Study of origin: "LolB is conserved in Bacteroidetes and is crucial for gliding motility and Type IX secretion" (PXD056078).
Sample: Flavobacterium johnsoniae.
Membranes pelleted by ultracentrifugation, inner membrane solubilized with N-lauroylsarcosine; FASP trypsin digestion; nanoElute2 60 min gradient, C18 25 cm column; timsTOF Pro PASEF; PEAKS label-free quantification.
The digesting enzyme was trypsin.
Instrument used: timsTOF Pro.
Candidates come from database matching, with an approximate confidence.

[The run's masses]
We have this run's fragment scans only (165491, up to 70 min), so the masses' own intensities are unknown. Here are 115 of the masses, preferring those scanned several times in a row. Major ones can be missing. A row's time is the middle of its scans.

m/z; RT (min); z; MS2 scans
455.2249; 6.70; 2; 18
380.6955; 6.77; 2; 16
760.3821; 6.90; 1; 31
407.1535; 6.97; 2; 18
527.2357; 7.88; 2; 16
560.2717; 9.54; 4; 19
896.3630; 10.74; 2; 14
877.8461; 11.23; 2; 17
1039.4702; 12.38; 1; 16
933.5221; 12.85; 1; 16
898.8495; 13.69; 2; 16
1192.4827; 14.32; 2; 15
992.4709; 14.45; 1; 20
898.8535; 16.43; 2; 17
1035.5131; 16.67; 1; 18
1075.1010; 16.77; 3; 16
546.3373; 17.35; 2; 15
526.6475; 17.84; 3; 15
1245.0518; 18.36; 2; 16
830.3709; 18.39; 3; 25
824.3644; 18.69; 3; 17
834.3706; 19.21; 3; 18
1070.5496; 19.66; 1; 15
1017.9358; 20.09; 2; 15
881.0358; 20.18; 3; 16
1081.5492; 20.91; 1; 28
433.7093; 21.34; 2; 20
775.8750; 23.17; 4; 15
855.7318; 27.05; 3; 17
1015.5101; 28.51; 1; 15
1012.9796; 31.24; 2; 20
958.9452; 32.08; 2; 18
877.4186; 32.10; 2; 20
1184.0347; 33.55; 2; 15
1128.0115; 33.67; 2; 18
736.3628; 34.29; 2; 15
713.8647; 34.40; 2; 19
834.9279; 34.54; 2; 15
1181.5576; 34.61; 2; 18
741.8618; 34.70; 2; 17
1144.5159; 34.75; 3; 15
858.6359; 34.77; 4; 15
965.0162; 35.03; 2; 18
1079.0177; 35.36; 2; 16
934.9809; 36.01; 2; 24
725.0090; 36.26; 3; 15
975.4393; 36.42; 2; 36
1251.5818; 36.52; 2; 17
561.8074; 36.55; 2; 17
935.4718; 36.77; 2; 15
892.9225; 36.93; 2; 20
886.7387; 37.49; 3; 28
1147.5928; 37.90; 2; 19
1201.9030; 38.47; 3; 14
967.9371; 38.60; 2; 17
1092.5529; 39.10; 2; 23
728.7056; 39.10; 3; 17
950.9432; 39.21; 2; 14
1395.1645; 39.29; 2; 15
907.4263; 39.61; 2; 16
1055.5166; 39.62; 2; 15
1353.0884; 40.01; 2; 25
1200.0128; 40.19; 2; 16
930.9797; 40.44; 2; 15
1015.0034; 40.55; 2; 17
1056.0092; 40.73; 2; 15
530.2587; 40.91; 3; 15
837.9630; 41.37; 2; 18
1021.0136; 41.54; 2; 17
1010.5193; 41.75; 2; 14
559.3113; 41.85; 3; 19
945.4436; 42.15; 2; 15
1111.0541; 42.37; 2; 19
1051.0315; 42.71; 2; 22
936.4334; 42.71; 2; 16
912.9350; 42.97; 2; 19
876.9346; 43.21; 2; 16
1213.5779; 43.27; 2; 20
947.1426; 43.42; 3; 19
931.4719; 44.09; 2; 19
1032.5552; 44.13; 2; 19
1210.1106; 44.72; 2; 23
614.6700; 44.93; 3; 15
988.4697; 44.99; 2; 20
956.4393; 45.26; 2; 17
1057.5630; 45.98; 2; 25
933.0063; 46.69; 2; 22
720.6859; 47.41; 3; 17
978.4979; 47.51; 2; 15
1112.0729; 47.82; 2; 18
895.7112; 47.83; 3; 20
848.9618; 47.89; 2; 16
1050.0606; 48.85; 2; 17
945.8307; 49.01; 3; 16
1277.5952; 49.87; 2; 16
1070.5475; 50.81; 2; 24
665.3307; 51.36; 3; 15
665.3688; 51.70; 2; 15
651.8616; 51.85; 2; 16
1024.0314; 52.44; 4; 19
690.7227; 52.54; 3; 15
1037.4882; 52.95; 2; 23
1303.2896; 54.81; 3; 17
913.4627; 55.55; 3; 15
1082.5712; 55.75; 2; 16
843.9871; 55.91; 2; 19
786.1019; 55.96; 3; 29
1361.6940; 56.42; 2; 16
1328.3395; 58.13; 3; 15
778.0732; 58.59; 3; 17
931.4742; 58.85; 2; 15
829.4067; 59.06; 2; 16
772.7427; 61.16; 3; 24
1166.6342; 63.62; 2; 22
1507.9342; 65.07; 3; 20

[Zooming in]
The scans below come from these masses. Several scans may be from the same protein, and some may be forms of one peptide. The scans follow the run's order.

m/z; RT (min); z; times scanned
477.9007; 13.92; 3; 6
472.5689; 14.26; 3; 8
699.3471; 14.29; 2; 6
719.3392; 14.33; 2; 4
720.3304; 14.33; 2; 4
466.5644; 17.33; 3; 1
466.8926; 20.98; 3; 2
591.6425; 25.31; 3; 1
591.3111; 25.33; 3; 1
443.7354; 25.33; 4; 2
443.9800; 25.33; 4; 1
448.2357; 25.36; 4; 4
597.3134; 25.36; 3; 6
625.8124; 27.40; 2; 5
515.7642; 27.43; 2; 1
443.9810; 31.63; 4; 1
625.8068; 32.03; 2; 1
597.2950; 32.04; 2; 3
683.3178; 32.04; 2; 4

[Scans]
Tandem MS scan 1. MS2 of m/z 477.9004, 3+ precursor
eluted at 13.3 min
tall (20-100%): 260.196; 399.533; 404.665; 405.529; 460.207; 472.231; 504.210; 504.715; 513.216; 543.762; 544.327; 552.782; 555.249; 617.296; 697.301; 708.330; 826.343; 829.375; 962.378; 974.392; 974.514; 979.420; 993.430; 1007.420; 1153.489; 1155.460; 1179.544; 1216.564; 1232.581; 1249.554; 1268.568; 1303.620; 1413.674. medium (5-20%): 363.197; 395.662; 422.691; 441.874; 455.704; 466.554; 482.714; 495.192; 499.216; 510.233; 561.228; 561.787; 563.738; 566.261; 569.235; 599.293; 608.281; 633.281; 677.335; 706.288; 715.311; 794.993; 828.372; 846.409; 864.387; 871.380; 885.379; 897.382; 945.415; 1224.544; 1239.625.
Peak identities: nothing assigned
Interpretation: no reliable match

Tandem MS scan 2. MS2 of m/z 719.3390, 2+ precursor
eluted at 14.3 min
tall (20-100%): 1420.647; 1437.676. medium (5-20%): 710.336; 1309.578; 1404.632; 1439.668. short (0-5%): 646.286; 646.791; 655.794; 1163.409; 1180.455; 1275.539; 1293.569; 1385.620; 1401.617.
Peak identities: 646.286 = b10^2, 646.791 = y10-17^2, 710.336 = p-18^2, 1437.676 = p
Interpretation: QAEEEREHFLK with a sodium ion in place of a proton (+21.982 Da); the site is not settled
Probability correct: 40%
From: Ferritin (Fjoh_0690, A5FM49), if the peptide is right

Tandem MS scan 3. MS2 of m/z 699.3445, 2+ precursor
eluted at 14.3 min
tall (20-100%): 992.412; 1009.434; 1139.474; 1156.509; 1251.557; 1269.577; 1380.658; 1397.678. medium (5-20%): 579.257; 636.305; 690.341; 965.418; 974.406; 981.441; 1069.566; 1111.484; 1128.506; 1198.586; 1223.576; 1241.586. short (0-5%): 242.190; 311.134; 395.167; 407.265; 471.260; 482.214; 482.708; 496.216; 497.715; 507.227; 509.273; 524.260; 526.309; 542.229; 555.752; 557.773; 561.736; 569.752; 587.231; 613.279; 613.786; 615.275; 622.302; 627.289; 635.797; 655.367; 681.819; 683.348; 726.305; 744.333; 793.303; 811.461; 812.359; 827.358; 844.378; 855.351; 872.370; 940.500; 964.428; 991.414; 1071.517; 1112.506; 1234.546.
Peak identities: nothing assigned
Interpretation: no confident match

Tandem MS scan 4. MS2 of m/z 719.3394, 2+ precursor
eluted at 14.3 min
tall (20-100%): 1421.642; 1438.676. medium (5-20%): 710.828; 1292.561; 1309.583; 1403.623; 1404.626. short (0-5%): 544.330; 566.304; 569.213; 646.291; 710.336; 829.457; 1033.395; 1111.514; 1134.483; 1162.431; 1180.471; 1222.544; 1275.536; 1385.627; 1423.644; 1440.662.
Peak identities: 544.330 = y4, 829.457 = y6, 646.291 = b10^2, 710.336 = p-18^2, 710.828 = p-17^2
Interpretation: QAEEEREHFLK with a sodium ion in place of a proton (+21.982 Da) (unlocalised)
Probability correct: 40%
From: Ferritin (Fjoh_0690, A5FM49), if the peptide is right

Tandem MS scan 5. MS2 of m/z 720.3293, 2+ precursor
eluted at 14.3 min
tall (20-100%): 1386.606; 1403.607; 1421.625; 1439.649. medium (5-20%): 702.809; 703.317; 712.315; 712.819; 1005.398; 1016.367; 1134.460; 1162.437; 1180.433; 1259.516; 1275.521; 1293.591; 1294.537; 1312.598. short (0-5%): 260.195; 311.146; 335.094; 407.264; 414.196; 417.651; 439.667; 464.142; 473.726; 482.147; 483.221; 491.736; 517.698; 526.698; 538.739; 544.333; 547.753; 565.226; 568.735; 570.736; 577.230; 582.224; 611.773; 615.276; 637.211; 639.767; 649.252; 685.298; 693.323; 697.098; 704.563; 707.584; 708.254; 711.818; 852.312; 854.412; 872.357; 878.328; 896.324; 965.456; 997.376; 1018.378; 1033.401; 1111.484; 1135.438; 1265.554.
Peak identities: 260.195 = y2, 407.264 = y3, 544.333 = y4, 482.147 = b4, 896.324 = b7, 1033.401 = b8, 611.773 = y9-18^2, 1293.591 = y10-18, 335.094 = b3-18, 464.142 = b4-18, 878.328 = b7-18, 439.667 = b7-18^2, 1016.367 = b8-17, 1162.437 = b9-18, 582.224 = b9-17^2, 1275.521 = b10-18, 1005.398 = a8, 711.818 = p-17^2, 1439.649 = p
Interpretation: QAEEEREHFLK with an aluminium ion in place of three protons (+23.958 Da); the site is not settled
Probability correct: 40%
From: Ferritin (Fjoh_0690, A5FM49), if the peptide is right

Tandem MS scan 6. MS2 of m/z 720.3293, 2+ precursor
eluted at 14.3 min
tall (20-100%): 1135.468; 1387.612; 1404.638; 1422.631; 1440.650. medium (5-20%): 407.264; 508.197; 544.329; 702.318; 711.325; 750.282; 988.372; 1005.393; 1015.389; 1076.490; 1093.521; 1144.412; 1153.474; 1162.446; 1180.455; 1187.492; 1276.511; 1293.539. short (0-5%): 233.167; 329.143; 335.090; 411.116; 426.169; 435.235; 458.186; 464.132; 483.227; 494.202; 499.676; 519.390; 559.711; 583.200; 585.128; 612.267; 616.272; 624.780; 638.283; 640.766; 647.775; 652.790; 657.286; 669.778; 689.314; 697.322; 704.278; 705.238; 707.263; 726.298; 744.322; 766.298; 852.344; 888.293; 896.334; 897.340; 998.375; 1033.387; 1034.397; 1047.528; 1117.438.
Peak identities: 407.264 = y3, 697.322 = y5, 329.143 = b3, 458.186 = b4, 896.334 = b7, 1033.387 = b8, 1180.455 = b9, 1293.539 = b10, 483.227 = y7-17^2, 612.267 = y9-17^2, 726.298 = b6-17, 508.197 = b8-18^2, 1162.446 = b9-18, 1276.511 = b10-17, 1005.393 = a8, 711.325 = p-18^2, 1034.397 = b8 M+1
Interpretation: QAEEEREHFLK plus an aluminium ion in place of three protons (+23.958 Da), site not determined
Probability correct: 90%
From: Ferritin (Fjoh_0690, A5FM49)

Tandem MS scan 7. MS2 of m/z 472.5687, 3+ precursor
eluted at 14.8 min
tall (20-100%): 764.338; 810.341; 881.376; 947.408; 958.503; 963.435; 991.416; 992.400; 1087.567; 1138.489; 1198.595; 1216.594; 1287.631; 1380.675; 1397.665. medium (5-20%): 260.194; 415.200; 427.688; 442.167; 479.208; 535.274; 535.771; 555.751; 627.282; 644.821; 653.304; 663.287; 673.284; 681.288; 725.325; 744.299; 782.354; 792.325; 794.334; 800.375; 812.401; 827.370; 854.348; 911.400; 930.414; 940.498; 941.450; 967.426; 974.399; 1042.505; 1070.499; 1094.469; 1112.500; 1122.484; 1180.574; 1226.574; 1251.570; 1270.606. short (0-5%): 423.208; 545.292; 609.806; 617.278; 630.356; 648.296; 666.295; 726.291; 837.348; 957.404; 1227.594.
Peak identities: 260.194 = y2, 958.503 = y7, 1087.567 = y8, 1216.594 = y9, 1287.631 = y10, 940.498 = y7-18, 535.274 = y8-18^2, 535.771 = y8-17^2, 1198.595 = y9-18, 1270.606 = y10-17, 725.325 = b6-18, 726.291 = b6-17, 854.348 = b7-18, 427.688 = b7-18^2, 991.416 = b8-18, 992.400 = b8-17, 1138.489 = b9-18, 1251.570 = b10-18, 423.208 = internal-REH
Interpretation: QAEEEREHFLK
Probability correct: 95%
From: Ferritin (Fjoh_0690, A5FM49)

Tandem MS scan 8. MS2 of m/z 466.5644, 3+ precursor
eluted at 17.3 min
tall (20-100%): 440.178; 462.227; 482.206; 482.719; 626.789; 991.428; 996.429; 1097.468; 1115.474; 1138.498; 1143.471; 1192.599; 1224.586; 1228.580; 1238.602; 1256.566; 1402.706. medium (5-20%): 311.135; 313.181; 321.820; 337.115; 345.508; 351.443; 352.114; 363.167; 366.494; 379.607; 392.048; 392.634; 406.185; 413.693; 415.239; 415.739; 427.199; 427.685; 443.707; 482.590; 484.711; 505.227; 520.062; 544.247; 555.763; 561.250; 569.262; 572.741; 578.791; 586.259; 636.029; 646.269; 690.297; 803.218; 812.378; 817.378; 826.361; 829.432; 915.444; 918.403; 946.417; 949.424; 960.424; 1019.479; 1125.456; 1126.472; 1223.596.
Peak identities: 415.239 = y6^2, 363.167 = b6^2, 427.685 = b7^2, 991.428 = b8, 1138.498 = b9, 311.135 = b3-18, 440.178 = b4-18
Interpretation: QAEEE[Dehydrated]REHFLK
Probability correct: 35%
Other candidates: QAE[Dehydrated]EEREHFLK (25%); QAEE[Dehydrated]EREHFLK (20%)
Same sequence; the site is what is uncertain.
From: Ferritin (Fjoh_0690, A5FM49), if the peptide is right

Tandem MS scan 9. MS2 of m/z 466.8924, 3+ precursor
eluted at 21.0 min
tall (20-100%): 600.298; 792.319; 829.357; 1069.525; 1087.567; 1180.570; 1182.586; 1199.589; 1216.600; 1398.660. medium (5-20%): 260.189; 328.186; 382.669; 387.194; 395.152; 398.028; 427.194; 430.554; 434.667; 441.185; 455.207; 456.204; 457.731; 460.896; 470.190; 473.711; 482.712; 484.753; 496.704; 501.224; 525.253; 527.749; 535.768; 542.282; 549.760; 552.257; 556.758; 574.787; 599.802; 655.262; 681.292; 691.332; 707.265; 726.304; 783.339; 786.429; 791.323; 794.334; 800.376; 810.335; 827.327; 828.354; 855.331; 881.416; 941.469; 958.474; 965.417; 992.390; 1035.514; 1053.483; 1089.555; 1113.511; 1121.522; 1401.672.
Peak identities: 1087.567 = y8, 1216.600 = y9, 726.304 = b6, 855.331 = b7, 992.390 = b8, 496.704 = b8^2, 328.186 = y5-18^2, 941.469 = y7-17, 1069.525 = y8-18, 535.768 = y8-17^2, 1199.589 = y9-17, 599.802 = y9-18^2, 600.298 = y9-17^2, 460.896 = p-18^3, 1398.660 = p
Interpretation: [Gln->pyro-Glu]-QAEEEREHFLK
Probability correct: 90%
From: Ferritin (Fjoh_0690, A5FM49)

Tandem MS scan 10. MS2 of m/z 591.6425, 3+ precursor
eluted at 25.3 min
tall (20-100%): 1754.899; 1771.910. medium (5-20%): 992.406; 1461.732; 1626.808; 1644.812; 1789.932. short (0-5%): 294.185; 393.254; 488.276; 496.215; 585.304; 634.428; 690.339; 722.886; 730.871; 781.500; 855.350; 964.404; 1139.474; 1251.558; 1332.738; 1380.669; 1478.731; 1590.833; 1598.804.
Relative to scan 9, this peptide measures about 374.25 Da heavier. Recurring here: scan 9's b7 and b8. Moved by the same mass: scan 9's y9 to 1590.833 (y12 here).
Peak identities: 294.185 = y2, 393.254 = y3, 634.428 = y5, 781.500 = y6, 1332.738 = y10, 1590.833 = y12, 855.350 = b7, 992.406 = b8, 1139.474 = b9, 1380.669 = b11, 1626.808 = b13, 722.886 = y11-17^2, 1644.812 = y13-17, 1461.732 = b12-18, 1598.804 = a13
Interpretation: [Gln->pyro-Glu]-QAEEEREHFLKVFK
Probability correct: 99%
From: Ferritin (Fjoh_0690, A5FM49)

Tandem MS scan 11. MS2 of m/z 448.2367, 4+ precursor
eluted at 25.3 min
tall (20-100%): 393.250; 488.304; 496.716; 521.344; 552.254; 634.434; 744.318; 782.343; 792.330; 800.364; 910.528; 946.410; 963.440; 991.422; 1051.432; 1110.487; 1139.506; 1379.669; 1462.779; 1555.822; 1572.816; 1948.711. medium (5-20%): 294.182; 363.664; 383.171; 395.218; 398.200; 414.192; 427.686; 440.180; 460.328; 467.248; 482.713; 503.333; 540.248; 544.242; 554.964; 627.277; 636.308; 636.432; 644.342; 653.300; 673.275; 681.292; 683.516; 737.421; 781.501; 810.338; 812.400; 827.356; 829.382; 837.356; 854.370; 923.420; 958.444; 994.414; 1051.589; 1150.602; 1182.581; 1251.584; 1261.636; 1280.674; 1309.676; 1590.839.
Against scan 10, this peptide measures about 17.01 Da heavier. Recurring here: scan 10's y2, y3, y5, y6 and y12.
Peak identities: 294.182 = y2, 393.250 = y3, 521.344 = y4, 634.434 = y5, 781.501 = y6, 1590.839 = y12, 503.333 = y4-18, 1572.816 = y12-18, 440.180 = b4-18, 854.370 = b7-18, 427.686 = b7-18^2, 991.422 = b8-18, 496.716 = b8-17^2, 1251.584 = b10-18, 1379.669 = b11-18, 544.242 = internal-EEER, 552.254 = internal-EREH
Interpretation: QAEEEREHFLKVFK
Probability correct: 90%
From: Ferritin (Fjoh_0690, A5FM49)

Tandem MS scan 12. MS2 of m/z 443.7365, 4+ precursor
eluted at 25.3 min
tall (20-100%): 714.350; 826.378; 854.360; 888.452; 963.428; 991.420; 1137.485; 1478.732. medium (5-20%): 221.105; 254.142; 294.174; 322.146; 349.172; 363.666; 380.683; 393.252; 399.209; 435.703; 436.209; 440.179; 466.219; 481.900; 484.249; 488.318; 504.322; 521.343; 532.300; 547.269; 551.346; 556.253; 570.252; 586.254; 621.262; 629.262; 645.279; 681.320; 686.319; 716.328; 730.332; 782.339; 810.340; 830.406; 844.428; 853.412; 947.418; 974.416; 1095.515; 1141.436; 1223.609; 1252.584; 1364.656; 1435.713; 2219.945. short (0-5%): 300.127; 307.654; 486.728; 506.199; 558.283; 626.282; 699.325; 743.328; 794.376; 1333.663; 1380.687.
Peak identities: 393.252 = y3, 521.343 = y4, 743.328 = b6, 854.360 = b7, 991.420 = b8, 626.282 = b10^2, 1478.732 = b12, 440.179 = b4-18, 963.428 = a8, 488.318 = internal-FLKV
Interpretation: QAEEERE[Dehydrated]HFLKVFK
Probability correct: 20%
Other candidates: QAEEE[Dehydrated]REHFLKVFK (5%); QAE[Dehydrated]EEREHFLKVFK (5%); QAEE[Dehydrated]EREHFLKVFK (5%)
Same sequence; the site is what is uncertain.
From: Ferritin (Fjoh_0690, A5FM49), if the peptide is right

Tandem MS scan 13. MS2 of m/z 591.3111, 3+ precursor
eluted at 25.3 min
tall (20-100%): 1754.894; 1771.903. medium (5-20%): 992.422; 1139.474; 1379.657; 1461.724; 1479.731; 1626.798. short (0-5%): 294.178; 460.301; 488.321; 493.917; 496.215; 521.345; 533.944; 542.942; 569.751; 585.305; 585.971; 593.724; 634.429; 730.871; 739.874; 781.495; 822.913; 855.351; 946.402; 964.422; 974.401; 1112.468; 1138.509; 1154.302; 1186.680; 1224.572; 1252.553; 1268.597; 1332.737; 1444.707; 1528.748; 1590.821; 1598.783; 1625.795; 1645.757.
Peak identities: 294.178 = y2, 521.345 = y4, 634.429 = y5, 781.495 = y6, 1332.737 = y10, 496.215 = b8^2, 1138.509 = b9, 569.751 = b9^2, 1379.657 = b11, 739.874 = b12^2, 1625.795 = b13, 1186.680 = y9-17, 1626.798 = y13-17, 974.401 = b8-17, 1461.724 = b12-17, 730.871 = b12-18^2, 585.305 = p-18^3, 1771.903 = p, 488.321 = internal-FLKV
Interpretation: QAE[Dehydrated]EEREHFLKVFK
Probability correct: 35%
Other candidates: QAEE[Dehydrated]EREHFLKVFK (35%); QAEEE[Dehydrated]REHFLKVFK (10%); QAEEERE[Dehydrated]HFLKVFK (5%)
Same sequence; the site is what is uncertain.
From: Ferritin (Fjoh_0690, A5FM49)

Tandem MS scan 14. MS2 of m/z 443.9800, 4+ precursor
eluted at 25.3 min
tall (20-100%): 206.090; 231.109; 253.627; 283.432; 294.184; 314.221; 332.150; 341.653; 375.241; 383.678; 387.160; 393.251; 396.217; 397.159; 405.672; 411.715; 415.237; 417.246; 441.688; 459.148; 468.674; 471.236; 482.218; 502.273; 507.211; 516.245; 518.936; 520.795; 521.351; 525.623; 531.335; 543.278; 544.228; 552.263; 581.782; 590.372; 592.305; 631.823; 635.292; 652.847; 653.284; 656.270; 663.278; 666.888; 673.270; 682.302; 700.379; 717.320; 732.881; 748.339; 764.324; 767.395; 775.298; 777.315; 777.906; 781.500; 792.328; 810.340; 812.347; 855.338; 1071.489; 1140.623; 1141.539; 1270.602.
Same neutral mass as scan 10, at another charge and at about the same time. The peaks in common include scan 10's b7, y2, y3 and y6.
Peak identities: 294.184 = y2, 393.251 = y3, 521.351 = y4, 781.500 = y6, 666.888 = y10^2, 855.338 = b7, 375.241 = y3-18
Interpretation: [Gln->pyro-Glu]-QAEEEREHFLKVFK
Probability correct: 90%
From: Ferritin (Fjoh_0690, A5FM49)

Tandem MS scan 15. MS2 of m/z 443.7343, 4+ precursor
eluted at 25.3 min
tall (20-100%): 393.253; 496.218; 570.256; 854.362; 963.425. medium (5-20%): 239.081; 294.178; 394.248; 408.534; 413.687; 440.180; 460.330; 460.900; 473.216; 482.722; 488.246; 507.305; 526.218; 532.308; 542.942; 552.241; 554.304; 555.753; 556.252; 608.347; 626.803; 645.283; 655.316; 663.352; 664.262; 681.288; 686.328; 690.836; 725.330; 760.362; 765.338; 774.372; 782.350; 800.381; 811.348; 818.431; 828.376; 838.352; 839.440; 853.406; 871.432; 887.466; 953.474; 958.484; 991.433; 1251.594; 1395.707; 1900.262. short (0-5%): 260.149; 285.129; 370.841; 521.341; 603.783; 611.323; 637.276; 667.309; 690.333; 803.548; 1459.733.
Peak identities: 294.178 = y2, 393.253 = y3, 521.341 = y4, 440.180 = b4, 725.330 = b6, 854.362 = b7, 991.433 = b8, 496.218 = b8^2, 1251.594 = b10, 690.333 = b11^2
Interpretation: QAE[Dehydrated]EEREHFLKVFK
Probability correct: 20%
Other candidates: QAEE[Dehydrated]EREHFLKVFK (20%); QAEEE[Dehydrated]REHFLKVFK (20%); QAEEERE[Dehydrated]HFLKVFK (20%)
Same sequence; the site is what is uncertain.
From: Ferritin (Fjoh_0690, A5FM49)

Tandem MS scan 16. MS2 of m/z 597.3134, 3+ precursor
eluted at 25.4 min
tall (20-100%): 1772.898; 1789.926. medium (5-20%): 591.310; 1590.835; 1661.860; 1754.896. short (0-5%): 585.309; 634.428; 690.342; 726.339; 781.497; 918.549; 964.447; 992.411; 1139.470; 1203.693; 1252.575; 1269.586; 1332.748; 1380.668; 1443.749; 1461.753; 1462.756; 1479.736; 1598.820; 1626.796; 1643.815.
The same neutral mass as scan 11, at another charge and at about the same time. The peaks in common include that scan's y5, y6 and y12.
Peak identities: 634.428 = y5, 781.497 = y6, 918.549 = y7, 1203.693 = y9, 1332.748 = y10, 1590.835 = y12, 1661.860 = y13, 1269.586 = b10, 1643.815 = b13, 992.411 = b8-17, 1139.470 = b9-17, 1380.668 = b11-17, 690.342 = b11-18^2, 1479.736 = b12-17, 1626.796 = b13-17, 591.310 = p-18^3, 1789.926 = p
Interpretation: QAEEEREHFLKVFK
Probability correct: 99%
From: Ferritin (Fjoh_0690, A5FM49)

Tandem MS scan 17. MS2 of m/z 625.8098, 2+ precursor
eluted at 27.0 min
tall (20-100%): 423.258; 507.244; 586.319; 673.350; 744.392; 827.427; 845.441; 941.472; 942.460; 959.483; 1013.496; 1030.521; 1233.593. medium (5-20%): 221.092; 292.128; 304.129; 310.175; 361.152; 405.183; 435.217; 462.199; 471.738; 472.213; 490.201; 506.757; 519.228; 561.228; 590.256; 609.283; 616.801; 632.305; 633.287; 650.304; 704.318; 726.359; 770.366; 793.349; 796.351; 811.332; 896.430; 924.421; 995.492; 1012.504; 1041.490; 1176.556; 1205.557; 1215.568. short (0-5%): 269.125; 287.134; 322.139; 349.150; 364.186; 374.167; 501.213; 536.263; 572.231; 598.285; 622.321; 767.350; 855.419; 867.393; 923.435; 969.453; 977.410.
Peak identities: 310.175 = y2, 423.258 = y3, 586.319 = y4, 673.350 = y5, 744.392 = y6, 845.441 = y7, 959.483 = y8, 1030.521 = y9, 221.092 = b2, 292.128 = b3, 364.186 = y6-17^2, 827.427 = y7-18, 941.472 = y8-18, 942.460 = y8-17, 471.738 = y8-17^2, 1012.504 = y9-18, 1013.496 = y9-17, 506.757 = y9-18^2, 507.244 = y9-17^2, 1176.556 = y10-17, 561.228 = b6-17, 811.332 = b8-17, 923.435 = b9-18, 924.421 = b9-17, 616.801 = p-18^2, 269.125 = internal-ANT-18, 287.134 = internal-ANT, 304.129 = internal-ASY-18, 322.139 = internal-ASY, 349.150 = internal-YAN, 374.167 = internal-NTAS
Interpretation: GYANTASYLYK
Probability correct: 99%
From: Ferritin (Fjoh_0690, A5FM49)

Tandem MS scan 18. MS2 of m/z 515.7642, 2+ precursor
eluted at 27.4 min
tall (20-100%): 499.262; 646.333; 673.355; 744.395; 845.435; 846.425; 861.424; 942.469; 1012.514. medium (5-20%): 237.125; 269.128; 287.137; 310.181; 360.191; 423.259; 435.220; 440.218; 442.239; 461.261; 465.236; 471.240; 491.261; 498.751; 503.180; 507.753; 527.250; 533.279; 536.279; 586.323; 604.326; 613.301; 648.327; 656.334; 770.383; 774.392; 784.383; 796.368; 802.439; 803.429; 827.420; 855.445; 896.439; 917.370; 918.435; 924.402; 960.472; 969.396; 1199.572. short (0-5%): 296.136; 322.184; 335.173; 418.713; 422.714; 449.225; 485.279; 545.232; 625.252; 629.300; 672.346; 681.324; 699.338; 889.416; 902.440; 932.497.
Compared with scan 17, the neutral mass is about 220.09 Da lighter. Shared peaks include scan 17's y2, y3, y4, y5, y6 and y7.
Peak identities: 310.181 = y2, 423.259 = y3, 586.323 = y4, 673.355 = y5, 744.395 = y6, 845.435 = y7, 287.137 = b3, 656.334 = y5-17, 827.420 = y7-18, 942.469 = y8-17, 471.240 = y8-18^2, 269.128 = b3-18, 435.220 = internal-ASYL, 440.218 = internal-YLY, 527.250 = internal-SYLY
Interpretation: ANTASYLYK
Probability correct: 99%
From: Ferritin (Fjoh_0690, A5FM49)

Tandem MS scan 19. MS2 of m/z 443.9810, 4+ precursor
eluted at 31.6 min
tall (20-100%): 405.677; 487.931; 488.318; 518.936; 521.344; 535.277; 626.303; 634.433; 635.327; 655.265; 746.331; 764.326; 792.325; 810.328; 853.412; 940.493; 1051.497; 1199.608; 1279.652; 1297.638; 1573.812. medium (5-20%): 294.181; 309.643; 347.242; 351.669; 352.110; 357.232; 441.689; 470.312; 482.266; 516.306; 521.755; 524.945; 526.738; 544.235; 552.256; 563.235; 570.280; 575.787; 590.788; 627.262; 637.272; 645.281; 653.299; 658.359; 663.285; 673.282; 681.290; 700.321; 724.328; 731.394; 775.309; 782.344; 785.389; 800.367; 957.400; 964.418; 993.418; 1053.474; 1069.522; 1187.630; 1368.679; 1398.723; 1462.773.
Relative to scan 11, this peptide measures about 17.02 Da lighter. Shared peaks include that scan's y2, y4 and y5.
Peak identities: 294.181 = y2, 521.344 = y4, 634.433 = y5, 731.394 = y11^2, 487.931 = y11^3, 658.359 = y10-17^2, 1573.812 = y12-17
Interpretation: [Gln->pyro-Glu]-QAEEEREHFLKVFK
Probability correct: 90%
From: Ferritin (Fjoh_0690, A5FM49)

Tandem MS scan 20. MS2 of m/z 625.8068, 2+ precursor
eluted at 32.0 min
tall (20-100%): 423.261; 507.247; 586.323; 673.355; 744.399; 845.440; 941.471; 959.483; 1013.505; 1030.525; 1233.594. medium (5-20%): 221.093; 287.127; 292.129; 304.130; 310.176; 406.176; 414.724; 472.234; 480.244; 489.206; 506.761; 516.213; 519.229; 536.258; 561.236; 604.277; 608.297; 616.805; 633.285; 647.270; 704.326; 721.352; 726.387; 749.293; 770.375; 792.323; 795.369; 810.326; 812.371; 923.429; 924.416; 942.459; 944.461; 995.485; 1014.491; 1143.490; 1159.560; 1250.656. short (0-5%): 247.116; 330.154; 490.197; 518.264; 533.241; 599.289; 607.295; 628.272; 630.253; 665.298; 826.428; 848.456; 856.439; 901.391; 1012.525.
Same precursor as scan 17, but 5 min later. The peaks in common include that scan's y2, y3, y4, y5, y6, y7, y8 and y9.
Peak identities: 310.176 = y2, 423.261 = y3, 586.323 = y4, 673.355 = y5, 744.399 = y6, 845.440 = y7, 959.483 = y8, 480.244 = y8^2, 1030.525 = y9, 221.093 = b2, 292.129 = b3, 406.176 = b4, 665.298 = b7, 726.387 = y6-18, 941.471 = y8-18, 942.459 = y8-17, 1013.505 = y9-17, 506.761 = y9-18^2, 507.247 = y9-17^2, 489.206 = b5-18, 490.197 = b5-17, 561.236 = b6-17, 647.270 = b7-18, 923.429 = b9-18, 924.416 = b9-17, 616.805 = p-18^2
Interpretation: GYANTASYLYK
Probability correct: 99%
From: Ferritin (Fjoh_0690, A5FM49)

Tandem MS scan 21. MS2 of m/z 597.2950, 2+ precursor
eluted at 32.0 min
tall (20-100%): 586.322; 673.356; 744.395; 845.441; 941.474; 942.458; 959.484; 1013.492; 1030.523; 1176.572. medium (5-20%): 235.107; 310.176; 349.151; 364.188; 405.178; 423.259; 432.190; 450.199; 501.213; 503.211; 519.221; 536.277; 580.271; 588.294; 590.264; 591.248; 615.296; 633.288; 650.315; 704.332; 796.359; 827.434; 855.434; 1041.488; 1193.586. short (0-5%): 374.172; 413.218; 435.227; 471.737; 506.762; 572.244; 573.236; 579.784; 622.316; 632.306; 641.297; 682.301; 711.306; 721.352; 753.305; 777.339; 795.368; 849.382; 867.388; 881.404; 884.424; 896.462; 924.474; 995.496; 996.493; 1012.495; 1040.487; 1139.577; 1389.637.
Compared with scan 20, this peptide measures about 57.02 Da lighter. Shared peaks include that scan's y2, y3, y4, y5, y6, y7, y8 and y9. Shifted by that mass: scan 20's b3 to 235.107 (b2 here), b4 to 349.151 (b3 here).
Peak identities: 310.176 = y2, 423.259 = y3, 586.322 = y4, 673.356 = y5, 744.395 = y6, 845.441 = y7, 959.484 = y8, 1030.523 = y9, 235.107 = b2, 349.151 = b3, 450.199 = b4, 884.424 = b8, 364.188 = y6-17^2, 827.434 = y7-18, 941.474 = y8-18, 942.458 = y8-17, 471.737 = y8-17^2, 1013.492 = y9-17, 506.762 = y9-18^2, 432.190 = b4-18, 590.264 = b6-18, 591.248 = b6-17, 867.388 = b8-17, 588.294 = p-18^2, 1193.586 = p, 435.227 = internal-ASYL
Interpretation: YANTASYLYK
Probability correct: 99%
From: Ferritin (Fjoh_0690, A5FM49)

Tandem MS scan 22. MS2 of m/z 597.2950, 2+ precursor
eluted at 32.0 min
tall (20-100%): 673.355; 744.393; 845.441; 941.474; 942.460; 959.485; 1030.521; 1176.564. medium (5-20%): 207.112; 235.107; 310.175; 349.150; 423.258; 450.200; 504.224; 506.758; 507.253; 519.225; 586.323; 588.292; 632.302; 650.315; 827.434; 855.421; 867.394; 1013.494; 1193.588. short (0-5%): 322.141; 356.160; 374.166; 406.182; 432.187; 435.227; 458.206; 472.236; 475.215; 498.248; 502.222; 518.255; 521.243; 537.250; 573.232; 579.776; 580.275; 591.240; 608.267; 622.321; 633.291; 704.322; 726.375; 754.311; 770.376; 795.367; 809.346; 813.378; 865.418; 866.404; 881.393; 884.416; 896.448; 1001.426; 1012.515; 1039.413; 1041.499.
Same precursor as scan 21 and at about the same time. Recurring here: scan 21's y2, y3, y4, y5, y6, y7, y8 and y9.
Peak identities: 310.175 = y2, 423.258 = y3, 586.323 = y4, 673.355 = y5, 744.393 = y6, 845.441 = y7, 959.485 = y8, 1030.521 = y9, 235.107 = b2, 349.150 = b3, 450.200 = b4, 608.267 = b6, 884.416 = b8, 726.375 = y6-18, 827.434 = y7-18, 941.474 = y8-18, 942.460 = y8-17, 1012.515 = y9-18, 1013.494 = y9-17, 506.758 = y9-18^2, 507.253 = y9-17^2, 432.187 = b4-18, 591.240 = b6-17, 754.311 = b7-17, 866.404 = b8-18, 867.394 = b8-17, 207.112 = a2, 580.275 = a6, 588.292 = p-18^2, 1193.588 = p, 322.141 = internal-ASY, 374.166 = internal-NTAS, 435.227 = internal-ASYL
Interpretation: YANTASYLYK
Probability correct: 99%
From: Ferritin (Fjoh_0690, A5FM49)

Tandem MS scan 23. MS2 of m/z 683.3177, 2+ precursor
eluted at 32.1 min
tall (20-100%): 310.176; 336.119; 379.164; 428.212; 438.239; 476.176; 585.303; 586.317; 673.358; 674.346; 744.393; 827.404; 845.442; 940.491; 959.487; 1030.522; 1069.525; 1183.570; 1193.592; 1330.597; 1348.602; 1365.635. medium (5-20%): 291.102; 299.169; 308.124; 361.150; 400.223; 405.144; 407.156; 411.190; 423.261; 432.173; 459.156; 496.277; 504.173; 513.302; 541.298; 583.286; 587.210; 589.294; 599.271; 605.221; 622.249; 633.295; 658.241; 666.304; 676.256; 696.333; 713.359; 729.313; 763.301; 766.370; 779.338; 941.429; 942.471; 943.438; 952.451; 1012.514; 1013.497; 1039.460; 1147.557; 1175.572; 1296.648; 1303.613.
Relative to scan 17, the neutral mass is about 115.02 Da heavier. Shared peaks include scan 17's y2, y3, y4, y5, y6, y7, y8 and y9.
Peak identities: 310.176 = y2, 423.261 = y3, 586.317 = y4, 673.358 = y5, 744.393 = y6, 845.442 = y7, 959.487 = y8, 1030.522 = y9, 1193.592 = y10, 336.119 = b3, 407.156 = b4, 622.249 = b6, 1012.514 = y9-18, 1013.497 = y9-17, 1175.572 = y10-18, 504.173 = b5-17, 605.221 = b6-17, 676.256 = b7-17, 308.124 = a3, 379.164 = a4, 1365.635 = p
Interpretation: N[Deamidated]GYANTASYLYK
Probability correct: 95%
From: Ferritin (Fjoh_0690, A5FM49)

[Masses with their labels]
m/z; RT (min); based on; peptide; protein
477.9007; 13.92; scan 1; unassigned; -
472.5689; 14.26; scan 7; QAEEEREHFLK; Ferritin (A5FM49)
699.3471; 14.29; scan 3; unassigned; -
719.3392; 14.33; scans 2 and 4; QAEEEREHFLK + a sodium ion in place of a proton (+21.982 Da) (site open) (only a guess); Ferritin (A5FM49), if the peptide is right
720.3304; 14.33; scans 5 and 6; QAEEEREHFLK + an aluminium ion in place of three protons (+23.958 Da) (site open); Ferritin (A5FM49)
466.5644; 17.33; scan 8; QAEEE[Dehydrated]REHFLK (only a guess); Ferritin (A5FM49), if the peptide is right
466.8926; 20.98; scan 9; [Gln->pyro-Glu]-QAEEEREHFLK; Ferritin (A5FM49)
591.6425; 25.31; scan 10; [Gln->pyro-Glu]-QAEEEREHFLKVFK; Ferritin (A5FM49)
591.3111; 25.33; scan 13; QAE[Dehydrated]EEREHFLKVFK (site uncertain); Ferritin (A5FM49)
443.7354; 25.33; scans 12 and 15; QAE[Dehydrated]EEREHFLKVFK (site uncertain); Ferritin (A5FM49)
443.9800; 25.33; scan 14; [Gln->pyro-Glu]-QAEEEREHFLKVFK; Ferritin (A5FM49)
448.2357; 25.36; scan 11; QAEEEREHFLKVFK; Ferritin (A5FM49)
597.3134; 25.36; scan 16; QAEEEREHFLKVFK; Ferritin (A5FM49)
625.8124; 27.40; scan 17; GYANTASYLYK; Ferritin (A5FM49)
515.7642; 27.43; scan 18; ANTASYLYK; Ferritin (A5FM49)
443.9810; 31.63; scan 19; [Gln->pyro-Glu]-QAEEEREHFLKVFK; Ferritin (A5FM49)
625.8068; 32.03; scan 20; GYANTASYLYK; Ferritin (A5FM49)
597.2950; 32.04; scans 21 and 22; YANTASYLYK; Ferritin (A5FM49)
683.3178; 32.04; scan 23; N[Deamidated]GYANTASYLYK; Ferritin (A5FM49)

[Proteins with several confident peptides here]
- Scans 6, 7, 9, 10, 11, 13, 14, 15, 16, 17, 18, 19, 20, 21, 22 and 23: 6 peptides of Ferritin (Fjoh_0690, A5FM49). These scans cover residues 43-68 of its 172 residues. Scans 2, 4, 5, 8 and 12 may belong here too.